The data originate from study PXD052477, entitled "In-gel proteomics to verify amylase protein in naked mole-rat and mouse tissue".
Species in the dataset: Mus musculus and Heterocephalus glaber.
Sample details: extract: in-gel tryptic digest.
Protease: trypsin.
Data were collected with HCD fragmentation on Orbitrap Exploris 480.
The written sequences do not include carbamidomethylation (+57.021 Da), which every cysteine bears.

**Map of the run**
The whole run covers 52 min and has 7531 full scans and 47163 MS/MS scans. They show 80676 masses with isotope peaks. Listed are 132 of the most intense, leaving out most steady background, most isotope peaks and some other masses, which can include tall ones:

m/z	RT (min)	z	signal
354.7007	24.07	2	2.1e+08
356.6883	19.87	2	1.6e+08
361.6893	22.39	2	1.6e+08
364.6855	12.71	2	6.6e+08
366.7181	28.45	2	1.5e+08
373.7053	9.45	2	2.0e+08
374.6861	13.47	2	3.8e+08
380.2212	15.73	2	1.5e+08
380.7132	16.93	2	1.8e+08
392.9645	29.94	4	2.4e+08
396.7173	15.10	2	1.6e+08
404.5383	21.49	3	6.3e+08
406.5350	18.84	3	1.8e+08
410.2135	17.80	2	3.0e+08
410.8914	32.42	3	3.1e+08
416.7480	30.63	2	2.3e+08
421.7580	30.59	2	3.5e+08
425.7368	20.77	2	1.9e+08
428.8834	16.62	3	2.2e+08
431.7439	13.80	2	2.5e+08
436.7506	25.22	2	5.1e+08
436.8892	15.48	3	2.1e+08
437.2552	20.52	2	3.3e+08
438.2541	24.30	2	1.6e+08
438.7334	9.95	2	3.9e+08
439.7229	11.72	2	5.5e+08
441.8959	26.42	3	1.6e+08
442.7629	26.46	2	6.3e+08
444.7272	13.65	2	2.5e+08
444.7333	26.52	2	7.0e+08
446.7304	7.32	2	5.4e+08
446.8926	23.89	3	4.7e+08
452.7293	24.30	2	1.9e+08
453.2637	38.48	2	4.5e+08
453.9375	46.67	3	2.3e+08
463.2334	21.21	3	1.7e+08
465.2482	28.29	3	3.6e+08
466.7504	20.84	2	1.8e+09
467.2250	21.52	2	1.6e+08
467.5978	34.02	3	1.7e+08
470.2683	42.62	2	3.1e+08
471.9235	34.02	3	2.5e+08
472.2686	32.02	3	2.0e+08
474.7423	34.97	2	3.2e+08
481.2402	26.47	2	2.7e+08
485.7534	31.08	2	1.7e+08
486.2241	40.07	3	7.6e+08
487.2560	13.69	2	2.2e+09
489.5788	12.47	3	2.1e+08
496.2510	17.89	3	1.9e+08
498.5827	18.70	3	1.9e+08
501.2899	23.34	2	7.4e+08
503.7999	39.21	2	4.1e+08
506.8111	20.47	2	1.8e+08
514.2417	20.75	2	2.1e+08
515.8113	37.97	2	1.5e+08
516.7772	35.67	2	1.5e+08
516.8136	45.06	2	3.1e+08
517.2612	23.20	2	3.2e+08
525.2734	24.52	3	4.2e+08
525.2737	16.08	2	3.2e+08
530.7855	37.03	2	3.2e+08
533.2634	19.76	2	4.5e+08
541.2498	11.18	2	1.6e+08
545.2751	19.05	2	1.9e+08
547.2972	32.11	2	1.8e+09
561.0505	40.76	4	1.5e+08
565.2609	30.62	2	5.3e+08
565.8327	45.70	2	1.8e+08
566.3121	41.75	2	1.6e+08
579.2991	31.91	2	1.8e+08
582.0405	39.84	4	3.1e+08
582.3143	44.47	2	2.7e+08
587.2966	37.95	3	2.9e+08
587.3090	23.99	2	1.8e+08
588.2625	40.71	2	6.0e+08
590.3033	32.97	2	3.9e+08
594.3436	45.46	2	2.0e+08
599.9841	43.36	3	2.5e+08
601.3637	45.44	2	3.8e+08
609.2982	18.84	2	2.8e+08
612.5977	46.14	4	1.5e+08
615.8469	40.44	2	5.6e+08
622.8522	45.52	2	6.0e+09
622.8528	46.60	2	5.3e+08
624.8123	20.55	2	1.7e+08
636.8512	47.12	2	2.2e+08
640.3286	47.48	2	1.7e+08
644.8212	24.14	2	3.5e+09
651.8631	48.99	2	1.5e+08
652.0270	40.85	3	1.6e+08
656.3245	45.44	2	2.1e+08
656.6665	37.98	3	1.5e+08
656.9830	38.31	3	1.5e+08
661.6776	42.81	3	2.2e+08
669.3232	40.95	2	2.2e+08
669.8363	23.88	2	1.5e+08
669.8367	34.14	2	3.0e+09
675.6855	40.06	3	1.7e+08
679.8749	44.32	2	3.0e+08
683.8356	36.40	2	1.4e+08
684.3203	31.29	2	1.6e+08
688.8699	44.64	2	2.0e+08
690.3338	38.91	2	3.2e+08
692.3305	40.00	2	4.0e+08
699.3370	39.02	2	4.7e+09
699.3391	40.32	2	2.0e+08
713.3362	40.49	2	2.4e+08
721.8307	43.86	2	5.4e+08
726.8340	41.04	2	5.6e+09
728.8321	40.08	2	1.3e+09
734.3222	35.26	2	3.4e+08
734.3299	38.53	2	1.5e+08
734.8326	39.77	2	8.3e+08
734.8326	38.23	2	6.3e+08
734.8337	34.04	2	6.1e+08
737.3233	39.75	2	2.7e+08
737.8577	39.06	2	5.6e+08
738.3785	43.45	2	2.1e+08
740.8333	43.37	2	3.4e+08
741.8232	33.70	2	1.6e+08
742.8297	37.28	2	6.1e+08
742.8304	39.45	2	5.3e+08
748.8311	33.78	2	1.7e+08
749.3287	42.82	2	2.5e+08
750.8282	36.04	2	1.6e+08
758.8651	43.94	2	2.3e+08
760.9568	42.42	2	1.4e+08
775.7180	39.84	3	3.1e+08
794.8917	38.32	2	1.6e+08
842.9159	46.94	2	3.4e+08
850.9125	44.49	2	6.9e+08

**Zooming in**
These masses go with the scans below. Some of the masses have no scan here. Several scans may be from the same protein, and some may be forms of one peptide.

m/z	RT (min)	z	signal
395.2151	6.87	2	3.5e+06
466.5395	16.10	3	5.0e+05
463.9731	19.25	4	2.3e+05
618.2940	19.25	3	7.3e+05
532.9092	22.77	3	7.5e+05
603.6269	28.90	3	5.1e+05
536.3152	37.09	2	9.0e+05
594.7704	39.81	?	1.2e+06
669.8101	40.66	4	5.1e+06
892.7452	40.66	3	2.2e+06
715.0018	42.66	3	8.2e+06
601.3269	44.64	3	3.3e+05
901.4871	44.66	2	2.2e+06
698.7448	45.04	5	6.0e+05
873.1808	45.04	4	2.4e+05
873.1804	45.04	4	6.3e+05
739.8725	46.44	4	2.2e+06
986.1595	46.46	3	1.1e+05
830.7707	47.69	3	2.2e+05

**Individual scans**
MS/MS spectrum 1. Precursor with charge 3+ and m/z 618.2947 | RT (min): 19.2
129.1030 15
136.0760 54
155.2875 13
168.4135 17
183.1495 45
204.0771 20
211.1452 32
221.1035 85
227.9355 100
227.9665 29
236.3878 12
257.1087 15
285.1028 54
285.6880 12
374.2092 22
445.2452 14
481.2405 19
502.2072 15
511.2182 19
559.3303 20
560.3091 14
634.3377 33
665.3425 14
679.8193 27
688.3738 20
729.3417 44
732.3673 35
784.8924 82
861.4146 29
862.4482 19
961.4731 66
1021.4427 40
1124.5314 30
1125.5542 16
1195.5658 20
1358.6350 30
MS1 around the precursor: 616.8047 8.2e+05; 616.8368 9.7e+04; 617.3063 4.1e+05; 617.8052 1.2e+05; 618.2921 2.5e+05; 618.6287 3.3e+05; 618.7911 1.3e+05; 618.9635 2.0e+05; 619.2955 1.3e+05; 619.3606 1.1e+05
Peptide: M(ox)HPIYAYGSEEQRQK
Assignment confidence: 0.85
Next best: MH(ox)PIYAYGSEEQRQK (0.10)
Marked peaks for the leading candidate:
* 221.1035 = b2-64
* 784.8924 = y13^2
* 961.4731 = y8
* 136.0760 = immonium Y
* 285.1028 = b2
* 183.1495 = PI-28 internal
* 729.3417 = b6
* 211.1452 = PI internal
* 1358.6350 = y11
* 1124.5314 = y9
* 679.8193 = y11^2
* 374.2092 = PIY internal
* 559.3303 = y4
* 1195.5658 = y10
* 688.3738 = y5
* 481.2405 = y8^2
* 129.1030 = y1-18
* 257.1087 = a2
* 445.2452 = PIYA internal
* 665.3425 = b6-64

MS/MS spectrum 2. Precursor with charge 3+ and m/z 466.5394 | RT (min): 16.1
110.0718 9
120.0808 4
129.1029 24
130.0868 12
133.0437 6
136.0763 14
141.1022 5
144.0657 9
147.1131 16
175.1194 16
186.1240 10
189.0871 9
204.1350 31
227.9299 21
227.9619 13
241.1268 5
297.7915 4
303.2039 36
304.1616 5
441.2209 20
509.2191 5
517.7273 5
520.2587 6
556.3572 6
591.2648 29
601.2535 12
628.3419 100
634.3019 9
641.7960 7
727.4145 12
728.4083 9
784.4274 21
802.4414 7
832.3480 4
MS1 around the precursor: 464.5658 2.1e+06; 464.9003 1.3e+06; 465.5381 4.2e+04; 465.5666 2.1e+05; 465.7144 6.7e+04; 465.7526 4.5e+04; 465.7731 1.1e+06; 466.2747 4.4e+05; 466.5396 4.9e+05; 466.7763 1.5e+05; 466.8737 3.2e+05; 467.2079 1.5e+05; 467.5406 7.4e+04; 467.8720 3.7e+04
Peptide: DTFRNYCHER
Assignment confidence: 0.99
Marked peaks:
* 591.2648 = y8^2
* 441.2209 = y3
* 175.1194 = y1
* 136.0763 = immonium Y
* 601.2535 = y4
* 110.0718 = immonium H
* 634.3019 = b5
* 189.0871 = a2
* 641.7960 = y9^2
* 520.2587 = b4
* 133.0437 = immonium C(cam)
* 304.1616 = y2
* 509.2191 = y7-17^2
* 517.7273 = y7^2
* 120.0808 = immonium F

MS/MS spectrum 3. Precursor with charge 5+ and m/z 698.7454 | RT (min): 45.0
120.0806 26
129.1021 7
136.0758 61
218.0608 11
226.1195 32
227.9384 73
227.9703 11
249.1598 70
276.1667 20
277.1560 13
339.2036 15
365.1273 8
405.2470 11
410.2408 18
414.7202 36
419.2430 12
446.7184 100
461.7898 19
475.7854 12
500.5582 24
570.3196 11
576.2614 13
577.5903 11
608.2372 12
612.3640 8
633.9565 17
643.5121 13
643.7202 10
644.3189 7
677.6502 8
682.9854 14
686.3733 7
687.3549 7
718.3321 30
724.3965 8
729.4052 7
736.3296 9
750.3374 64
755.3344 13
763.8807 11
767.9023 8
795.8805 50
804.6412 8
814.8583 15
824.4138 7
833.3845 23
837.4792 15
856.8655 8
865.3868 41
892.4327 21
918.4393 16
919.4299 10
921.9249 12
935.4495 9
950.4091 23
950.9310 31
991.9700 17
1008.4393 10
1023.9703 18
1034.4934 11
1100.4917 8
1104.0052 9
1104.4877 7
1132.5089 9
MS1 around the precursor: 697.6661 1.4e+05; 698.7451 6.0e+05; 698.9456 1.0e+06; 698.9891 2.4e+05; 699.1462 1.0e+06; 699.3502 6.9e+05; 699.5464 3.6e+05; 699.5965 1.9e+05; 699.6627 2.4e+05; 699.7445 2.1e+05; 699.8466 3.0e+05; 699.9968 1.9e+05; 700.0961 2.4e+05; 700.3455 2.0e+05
Peptide: YLPQLAKGELLGCFGLTEPNHGSDPSRM(ox)ETR
Assignment confidence: 0.90
Marked peaks:
* 446.7184 = y7^2
* 249.1598 = a2
* 750.3374 = y13^2
* 136.0758 = immonium Y
* 865.3868 = y15^2
* 414.7202 = y7-64^2
* 226.1195 = PQ internal
* 120.0806 = immonium F
* 500.5582 = y13^3
* 833.3845 = y15-64^2
* 892.4327 = y7
* 276.1667 = y2
* 410.2408 = PQLA internal
* 1023.9703 = y18^2
* 633.9565 = y17^3
* 991.9700 = y18-64^2
* 814.8583 = y14^2
* 339.2036 = LPQ internal
* 682.9854 = y18^3
* 643.5121 = y29^5
* 576.2614 = y10^2
* 755.3344 = y20^3
* 277.1560 = b2
* 921.9249 = y16^2
* 218.0608 = GC internal
* 1132.5089 = y20^2
* 1104.0052 = y19^2
* 736.3296 = y19^3
* 935.4495 = y25^3
* 856.8655 = y15-17^2
* 365.1273 = GCF internal
* 1100.4917 = y20-64^2

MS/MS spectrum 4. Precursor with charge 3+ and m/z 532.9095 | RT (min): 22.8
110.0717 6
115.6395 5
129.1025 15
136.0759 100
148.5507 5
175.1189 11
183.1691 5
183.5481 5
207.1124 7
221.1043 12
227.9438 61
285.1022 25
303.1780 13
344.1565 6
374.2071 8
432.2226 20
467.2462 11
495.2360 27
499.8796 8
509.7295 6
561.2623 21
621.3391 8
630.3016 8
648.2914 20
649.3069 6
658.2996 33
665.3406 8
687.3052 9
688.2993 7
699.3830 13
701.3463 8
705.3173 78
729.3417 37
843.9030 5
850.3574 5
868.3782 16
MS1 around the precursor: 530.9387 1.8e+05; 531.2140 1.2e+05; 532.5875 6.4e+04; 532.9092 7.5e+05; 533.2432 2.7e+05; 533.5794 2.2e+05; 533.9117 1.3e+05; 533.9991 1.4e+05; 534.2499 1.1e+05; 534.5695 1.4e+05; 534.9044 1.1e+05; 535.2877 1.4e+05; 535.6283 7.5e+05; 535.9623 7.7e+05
Compared with scan 1, this peptide measures about 256.16 Da lighter. Recurring here: scan 1's b2 and b6. Moved by the same mass: scan 1's y4 to 303.1780 (y2 here), y5 to 432.2226 (y3 here), y8 to 705.3173 (y6 here), y9 to 868.3782 (y7 here).
Peptide: M(ox)HPIYAYGSEEQR
Assignment confidence: 0.98
Marked peaks:
* 136.0759 = immonium Y
* 705.3173 = y6
* 729.3417 = b6
* 658.2996 = b5
* 495.2360 = b4
* 285.1022 = b2
* 561.2623 = y4
* 648.2914 = y5
* 432.2226 = y3
* 868.3782 = y7
* 303.1780 = y2
* 221.1043 = b2-64
* 175.1189 = y1
* 467.2462 = a4
* 687.3052 = y6-18
* 374.2071 = PIY internal
* 665.3406 = b6-64
* 701.3463 = a6
* 688.2993 = y6-17
* 344.1565 = y6-18^2
* 509.7295 = b9-18^2
* 110.0717 = immonium H
* 850.3574 = y7-18

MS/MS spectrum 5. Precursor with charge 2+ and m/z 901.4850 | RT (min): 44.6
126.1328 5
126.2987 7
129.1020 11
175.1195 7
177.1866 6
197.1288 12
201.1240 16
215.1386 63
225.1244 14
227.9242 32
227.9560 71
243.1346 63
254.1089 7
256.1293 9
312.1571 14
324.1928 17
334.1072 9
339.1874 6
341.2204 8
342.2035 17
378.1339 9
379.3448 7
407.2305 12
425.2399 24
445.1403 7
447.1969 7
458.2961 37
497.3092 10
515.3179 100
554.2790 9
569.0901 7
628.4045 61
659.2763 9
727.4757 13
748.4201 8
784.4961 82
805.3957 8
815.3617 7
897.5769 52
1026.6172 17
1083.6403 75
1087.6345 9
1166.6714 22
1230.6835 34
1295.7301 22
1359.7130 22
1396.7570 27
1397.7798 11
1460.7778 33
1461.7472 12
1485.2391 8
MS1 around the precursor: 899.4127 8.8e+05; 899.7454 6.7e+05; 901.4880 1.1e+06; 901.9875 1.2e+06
Peptide: EIVTEM(ox)GELGVLGPTIK
Assignment confidence: 0.99
Marked peaks:
* 515.3179 = y5
* 784.4961 = y8
* 1083.6403 = y11
* 215.1386 = a2
* 243.1346 = b2
* 628.4045 = y6
* 897.5769 = y9
* 458.2961 = y4
* 1230.6835 = y12
* 1460.7778 = y14
* 425.2399 = b4-18
* 1359.7130 = y13
* 1295.7301 = y13-64
* 1026.6172 = y10
* 342.2035 = b3
* 324.1928 = b3-18
* 201.1240 = VT internal
* 225.1244 = b2-18
* 727.4757 = y7
* 129.1020 = y1-18
* 497.3092 = y5-18
* 378.1339 = TEM(ox) internal
* 334.1072 = EM(ox)G internal
* 554.2790 = b5-18
* 256.1293 = GPT internal

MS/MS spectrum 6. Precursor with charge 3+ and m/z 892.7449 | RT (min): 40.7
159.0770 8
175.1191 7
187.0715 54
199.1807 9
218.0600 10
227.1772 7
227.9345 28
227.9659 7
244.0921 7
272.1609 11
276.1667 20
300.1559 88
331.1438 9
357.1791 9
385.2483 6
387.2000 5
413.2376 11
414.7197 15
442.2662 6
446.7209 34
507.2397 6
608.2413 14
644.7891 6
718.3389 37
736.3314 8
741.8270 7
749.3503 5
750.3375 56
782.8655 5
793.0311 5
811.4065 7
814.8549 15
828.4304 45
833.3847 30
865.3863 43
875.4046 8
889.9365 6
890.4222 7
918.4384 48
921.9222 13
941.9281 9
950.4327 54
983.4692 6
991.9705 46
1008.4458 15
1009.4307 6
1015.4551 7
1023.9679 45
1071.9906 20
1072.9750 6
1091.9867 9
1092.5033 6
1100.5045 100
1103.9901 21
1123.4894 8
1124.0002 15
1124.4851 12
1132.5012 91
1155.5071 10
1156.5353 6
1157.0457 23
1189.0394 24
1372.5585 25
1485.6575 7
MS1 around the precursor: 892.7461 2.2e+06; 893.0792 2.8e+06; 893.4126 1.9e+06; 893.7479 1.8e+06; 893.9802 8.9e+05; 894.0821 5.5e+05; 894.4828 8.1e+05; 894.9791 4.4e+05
Relative to scan 3, the neutral mass is about 813.48 Da lighter. The peaks in common include that scan's y7^2, y13^2, y14^2, y15^2, y16^2, y18^2, y19^2 and y20^2.
Peptide: GELLGCFGLTEPNHGSDPSRM(ox)ETR
Assignment confidence: 0.99
Marked peaks:
* 1132.5012 = y20^2
* 300.1559 = b3
* 750.3375 = y13^2
* 950.4327 = y17^2
* 187.0715 = b2
* 918.4384 = y17-64^2
* 991.9705 = y18-64^2
* 1023.9679 = y18^2
* 828.4304 = y7-64
* 865.3863 = y15^2
* 718.3389 = y13-64^2
* 446.7209 = y7^2
* 833.3847 = y15-64^2
* 1189.0394 = y21^2
* 1157.0457 = y21-64^2
* 1103.9901 = y19^2
* 1071.9906 = y19-64^2
* 276.1667 = y2
* 1124.0002 = y20-18^2 iso1
* 814.8549 = y14^2
* 414.7197 = y7-64^2
* 608.2413 = PNHGSD internal
* 921.9222 = y16^2
* 413.2376 = b4
* 272.1609 = a3
* 218.0600 = GC internal
* 199.1807 = LL-28 internal
* 941.9281 = y17-17^2
* 331.1438 = LGC internal
* 1123.4894 = y20-18^2
* 159.0770 = a2
* 875.4046 = y7-17
* 175.1191 = y1
* 741.8270 = y13-17^2
* 227.1772 = LL internal
* 1015.4551 = y18-17^2
* 644.7891 = y11^2
* 387.2000 = y3-18
* 782.8655 = b15-18^2
* 793.0311 = y21^3

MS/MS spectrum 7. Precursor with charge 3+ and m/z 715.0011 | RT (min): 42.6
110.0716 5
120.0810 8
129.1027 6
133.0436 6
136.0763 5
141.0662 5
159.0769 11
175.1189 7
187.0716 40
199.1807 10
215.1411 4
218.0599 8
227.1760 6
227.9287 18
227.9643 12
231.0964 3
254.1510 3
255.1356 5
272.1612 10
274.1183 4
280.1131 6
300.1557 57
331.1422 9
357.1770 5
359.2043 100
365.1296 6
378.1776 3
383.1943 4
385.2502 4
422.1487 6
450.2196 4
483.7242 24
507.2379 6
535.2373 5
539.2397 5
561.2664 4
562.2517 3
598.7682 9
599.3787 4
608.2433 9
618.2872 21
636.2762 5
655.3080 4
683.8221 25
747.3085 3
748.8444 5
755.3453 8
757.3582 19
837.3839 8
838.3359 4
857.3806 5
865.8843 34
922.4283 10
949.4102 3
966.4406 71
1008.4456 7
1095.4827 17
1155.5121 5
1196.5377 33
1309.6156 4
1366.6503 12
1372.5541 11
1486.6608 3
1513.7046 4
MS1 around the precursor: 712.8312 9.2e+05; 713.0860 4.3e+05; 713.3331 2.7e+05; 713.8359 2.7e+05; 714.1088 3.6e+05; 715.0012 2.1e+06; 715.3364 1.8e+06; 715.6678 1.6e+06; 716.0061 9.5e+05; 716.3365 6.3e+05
Compared with scan 6, this peptide measures about 533.23 Da lighter. Recurring here: that scan's b2, b3 and y1. Moved by the same mass, divided by the ion's charge: that scan's y11^2 to 378.1776 (y7^2 here), y13^2 to 483.7242 (y9^2 here), y15^2 to 598.7682 (y11^2 here), y16^2 to 655.3080 (y12^2 here), y17^2 to 683.8221 (y13^2 here).
Peptide: GELLGCFGLTEPNHGSDPSR
Assignment confidence: 0.99
Marked peaks:
* 359.2043 = y3
* 966.4406 = y9
* 300.1557 = b3
* 187.0716 = b2
* 865.8843 = y16^2
* 1196.5377 = y11
* 683.8221 = y13^2
* 483.7242 = y9^2
* 618.2872 = y6
* 757.3582 = y14^2
* 1095.4827 = y10
* 1366.6503 = y13
* 159.0769 = a2
* 199.1807 = LL-28 internal
* 922.4283 = y17^2
* 272.1612 = a3
* 331.1422 = LGC internal
* 598.7682 = y11^2
* 608.2433 = PNHGSD internal
* 755.3453 = y7
* 218.0599 = GC internal
* 120.0810 = immonium F
* 175.1189 = y1
* 227.1760 = LL internal
* 365.1296 = GCF internal
* 133.0436 = immonium C(cam)
* 422.1487 = GCFG internal
* 110.0716 = immonium H
* 748.8444 = y14-17^2
* 539.2397 = y10-18^2
* 655.3080 = y12^2
* 561.2664 = y5
* 1309.6156 = y12
* 1513.7046 = y14
* 215.1411 = LT internal
* 231.0964 = TE internal
* 378.1776 = y7^2
* 949.4102 = y9-17

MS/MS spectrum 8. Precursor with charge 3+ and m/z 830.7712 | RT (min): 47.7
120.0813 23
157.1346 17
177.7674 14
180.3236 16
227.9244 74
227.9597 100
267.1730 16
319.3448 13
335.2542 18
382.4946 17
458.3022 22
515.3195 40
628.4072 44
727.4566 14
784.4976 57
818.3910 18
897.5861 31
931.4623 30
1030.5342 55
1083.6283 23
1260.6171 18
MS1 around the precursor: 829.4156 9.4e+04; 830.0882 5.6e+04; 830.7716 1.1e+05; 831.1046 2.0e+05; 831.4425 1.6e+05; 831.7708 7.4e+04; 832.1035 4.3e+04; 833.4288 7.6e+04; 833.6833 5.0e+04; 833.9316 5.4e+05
Compared with scan 5, this peptide measures about 688.34 Da heavier. Shared peaks include that scan's y4, y5, y6, y8, y9 and y11. Shifted by that mass: that scan's b2 to 931.4623 (b8 here), b3 to 1030.5342 (b9 here).
Peptide: N(deam)GVFNREIVTEM(ox)GELGVLGPTIK
Assignment confidence: 0.70
Next best: NGVFN(deam)REIVTEM(ox)GELGVLGPTIK (0.10); other (0.20)
Marked peaks for the leading candidate:
* 784.4976 = y8
* 1030.5342 = b9
* 628.4072 = y6
* 515.3195 = y5
* 897.5861 = y9
* 931.4623 = b8
* 120.0813 = immonium F
* 1083.6283 = y11
* 458.3022 = y4
* 1260.6171 = b11
* 818.3910 = b7

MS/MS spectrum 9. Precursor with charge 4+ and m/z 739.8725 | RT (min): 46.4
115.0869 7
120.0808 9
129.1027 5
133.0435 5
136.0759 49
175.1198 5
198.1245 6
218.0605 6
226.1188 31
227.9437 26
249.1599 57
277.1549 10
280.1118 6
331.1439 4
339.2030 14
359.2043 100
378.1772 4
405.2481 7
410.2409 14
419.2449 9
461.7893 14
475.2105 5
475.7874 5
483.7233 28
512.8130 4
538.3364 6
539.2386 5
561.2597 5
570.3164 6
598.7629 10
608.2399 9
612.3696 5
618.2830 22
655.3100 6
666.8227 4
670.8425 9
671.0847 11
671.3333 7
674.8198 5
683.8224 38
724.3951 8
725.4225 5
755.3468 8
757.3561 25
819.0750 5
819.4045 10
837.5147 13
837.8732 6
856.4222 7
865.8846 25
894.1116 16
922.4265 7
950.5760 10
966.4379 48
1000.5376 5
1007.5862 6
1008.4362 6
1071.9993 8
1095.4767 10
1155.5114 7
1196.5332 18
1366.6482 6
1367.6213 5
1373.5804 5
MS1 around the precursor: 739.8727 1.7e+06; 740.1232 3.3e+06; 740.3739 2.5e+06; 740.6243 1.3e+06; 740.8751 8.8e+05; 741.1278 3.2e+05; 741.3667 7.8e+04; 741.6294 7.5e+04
Relative to scan 7, this peptide measures about 813.48 Da heavier. Shared peaks include that scan's y11, y11^2, y12^2, y13, y13^2, y14^2, y16^2 and y17^2. Moved by the same mass: scan 7's b2 to 1000.5376 (b9 here).
Peptide: YLPQLAKGELLGCFGLTEPNHGSDPSR
Assignment confidence: 0.99
Marked peaks:
* 359.2043 = y3
* 249.1599 = a2
* 136.0759 = immonium Y
* 966.4379 = y9
* 683.8224 = y13^2
* 226.1188 = PQ internal
* 483.7233 = y9^2
* 757.3561 = y14^2
* 865.8846 = y16^2
* 618.2830 = y6
* 1196.5332 = y11
* 894.1116 = y25^3
* 339.2030 = LPQ internal
* 410.2409 = PQLA internal
* 598.7629 = y11^2
* 1095.4767 = y10
* 277.1549 = b2
* 819.4045 = y23^3 iso1
* 120.0808 = immonium F
* 608.2399 = PNHGSD internal
* 755.3468 = y7
* 1071.9993 = y20^2
* 922.4265 = y17^2
* 655.3100 = y12^2
* 198.1245 = PQ-28 internal
* 538.3364 = PQLAK internal
* 1366.6482 = y13
* 218.0605 = GC internal
* 539.2386 = y10-18^2
* 475.2105 = y9-17^2
* 1000.5376 = b9
* 674.8198 = y13-18^2
* 819.0750 = y23^3
* 561.2597 = y5
* 175.1198 = y1
* 133.0435 = immonium C(cam)
* 331.1439 = LGC internal
* 378.1772 = y7^2

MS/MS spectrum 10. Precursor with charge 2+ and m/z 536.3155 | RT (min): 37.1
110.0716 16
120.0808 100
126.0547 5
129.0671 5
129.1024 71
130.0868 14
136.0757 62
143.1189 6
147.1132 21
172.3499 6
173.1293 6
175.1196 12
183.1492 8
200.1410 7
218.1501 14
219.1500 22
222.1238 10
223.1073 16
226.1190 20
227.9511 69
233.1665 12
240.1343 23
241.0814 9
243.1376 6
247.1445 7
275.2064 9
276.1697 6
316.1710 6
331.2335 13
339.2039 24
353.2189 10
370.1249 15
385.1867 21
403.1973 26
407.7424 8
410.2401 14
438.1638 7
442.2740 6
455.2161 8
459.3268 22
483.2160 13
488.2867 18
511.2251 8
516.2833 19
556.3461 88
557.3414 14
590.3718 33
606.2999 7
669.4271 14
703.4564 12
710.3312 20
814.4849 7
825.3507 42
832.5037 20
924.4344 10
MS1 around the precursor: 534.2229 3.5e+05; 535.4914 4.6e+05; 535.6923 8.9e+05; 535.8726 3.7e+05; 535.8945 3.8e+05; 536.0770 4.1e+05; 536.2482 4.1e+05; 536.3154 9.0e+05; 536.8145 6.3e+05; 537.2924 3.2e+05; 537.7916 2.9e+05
Peptide: (pyro)-QKYLPQLAK
Assignment confidence: 0.99
Marked peaks:
* 556.3461 = y5
* 129.1024 = y1-18
* 136.0757 = immonium Y
* 403.1973 = b3
* 339.2039 = LPQ internal
* 240.1343 = b2
* 147.1132 = y1
* 385.1867 = b3-18
* 832.5037 = y7
* 516.2833 = b4
* 488.2867 = a4
* 223.1073 = b2-17
* 669.4271 = y6
* 410.2401 = PQLA internal
* 130.0868 = y1-17
* 218.1501 = y2
* 331.2335 = y3
* 222.1238 = b2-18
* 200.1410 = y2-18

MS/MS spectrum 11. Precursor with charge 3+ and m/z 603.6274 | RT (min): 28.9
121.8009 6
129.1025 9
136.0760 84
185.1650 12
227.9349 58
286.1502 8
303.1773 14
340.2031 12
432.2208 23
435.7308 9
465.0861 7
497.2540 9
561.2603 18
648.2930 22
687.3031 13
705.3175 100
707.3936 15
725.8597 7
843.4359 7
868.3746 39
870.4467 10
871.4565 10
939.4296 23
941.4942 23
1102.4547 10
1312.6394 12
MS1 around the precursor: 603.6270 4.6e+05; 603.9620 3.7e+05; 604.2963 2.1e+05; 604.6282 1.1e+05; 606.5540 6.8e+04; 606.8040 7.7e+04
Relative to scan 4, the neutral mass is about 212.15 Da heavier. Shared peaks include scan 4's y2, y3, y4, y5, y6 and y7. Shifted by that mass: that scan's b2 to 497.2540 (b4 here), b4 to 707.3936 (b6 here), b5 to 870.4467 (b7 here), b6 to 941.4942 (b8 here).
Peptide: LVM(ox)HPIYAYGSEEQR
Assignment confidence: 0.95
Marked peaks:
* 705.3175 = y6
* 136.0760 = immonium Y
* 868.3746 = y7
* 941.4942 = b8
* 939.4296 = y8
* 432.2208 = y3
* 648.2930 = y5
* 561.2603 = y4
* 707.3936 = b6
* 303.1773 = y2
* 687.3031 = y6-18
* 1312.6394 = y11
* 185.1650 = a2
* 871.4565 = b7 iso1
* 870.4467 = b7
* 435.7308 = b7^2
* 497.2540 = b4
* 286.1502 = y2-17

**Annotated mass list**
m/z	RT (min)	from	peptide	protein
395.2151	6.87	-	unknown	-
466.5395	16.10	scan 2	DTFRNYCHER	Glutaryl-CoA dehydrogenase, mitochondrial (G5BYW3)
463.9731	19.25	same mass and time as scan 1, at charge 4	M(ox)HPIYAYGSEEQRQK (site uncertain)	Glutaryl-CoA dehydrogenase, mitochondrial (G5BYW3)
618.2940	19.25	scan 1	M(ox)HPIYAYGSEEQRQK (site uncertain)	Glutaryl-CoA dehydrogenase, mitochondrial (G5BYW3)
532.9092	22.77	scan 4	M(ox)HPIYAYGSEEQR	Glutaryl-CoA dehydrogenase, mitochondrial (G5BYW3)
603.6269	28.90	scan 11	LVM(ox)HPIYAYGSEEQR	Glutaryl-CoA dehydrogenase, mitochondrial (G5BYW3)
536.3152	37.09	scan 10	(pyro)-QKYLPQLAK	Glutaryl-CoA dehydrogenase, mitochondrial (G5BYW3)
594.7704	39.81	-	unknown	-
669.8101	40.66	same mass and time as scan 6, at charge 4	GELLGCFGLTEPNHGSDPSRM(ox)ETR	Glutaryl-CoA dehydrogenase, mitochondrial (G5BYW3)
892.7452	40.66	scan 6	GELLGCFGLTEPNHGSDPSRM(ox)ETR	Glutaryl-CoA dehydrogenase, mitochondrial (G5BYW3)
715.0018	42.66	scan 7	GELLGCFGLTEPNHGSDPSR	Glutaryl-CoA dehydrogenase, mitochondrial (G5BYW3)
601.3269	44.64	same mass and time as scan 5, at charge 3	EIVTEM(ox)GELGVLGPTIK	Glutaryl-CoA dehydrogenase, mitochondrial (G5BYW3)
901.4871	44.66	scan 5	EIVTEM(ox)GELGVLGPTIK	Glutaryl-CoA dehydrogenase, mitochondrial (G5BYW3)
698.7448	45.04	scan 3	YLPQLAKGELLGCFGLTEPNHGSDPSRM(ox)ETR	Glutaryl-CoA dehydrogenase, mitochondrial (G5BYW3)
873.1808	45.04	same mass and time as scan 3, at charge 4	YLPQLAKGELLGCFGLTEPNHGSDPSRM(ox)ETR	Glutaryl-CoA dehydrogenase, mitochondrial (G5BYW3)
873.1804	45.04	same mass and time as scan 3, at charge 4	YLPQLAKGELLGCFGLTEPNHGSDPSRM(ox)ETR	Glutaryl-CoA dehydrogenase, mitochondrial (G5BYW3)
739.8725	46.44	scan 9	YLPQLAKGELLGCFGLTEPNHGSDPSR	Glutaryl-CoA dehydrogenase, mitochondrial (G5BYW3)
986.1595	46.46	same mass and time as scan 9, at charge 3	YLPQLAKGELLGCFGLTEPNHGSDPSR	Glutaryl-CoA dehydrogenase, mitochondrial (G5BYW3)
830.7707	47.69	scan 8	N(deam)GVFNREIVTEM(ox)GELGVLGPTIK (site uncertain)	Glutaryl-CoA dehydrogenase, mitochondrial (G5BYW3)

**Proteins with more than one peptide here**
- Scans 1, 2, 3, 4, 5, 6, 7, 8, 9, 10 and 11: 11 peptides of Glutaryl-CoA dehydrogenase, mitochondrial (GW7_16083, G5BYW3, Heterocephalus glaber). These scans cover residues 70-79, 90-112 and 148-195 of its 439 residues.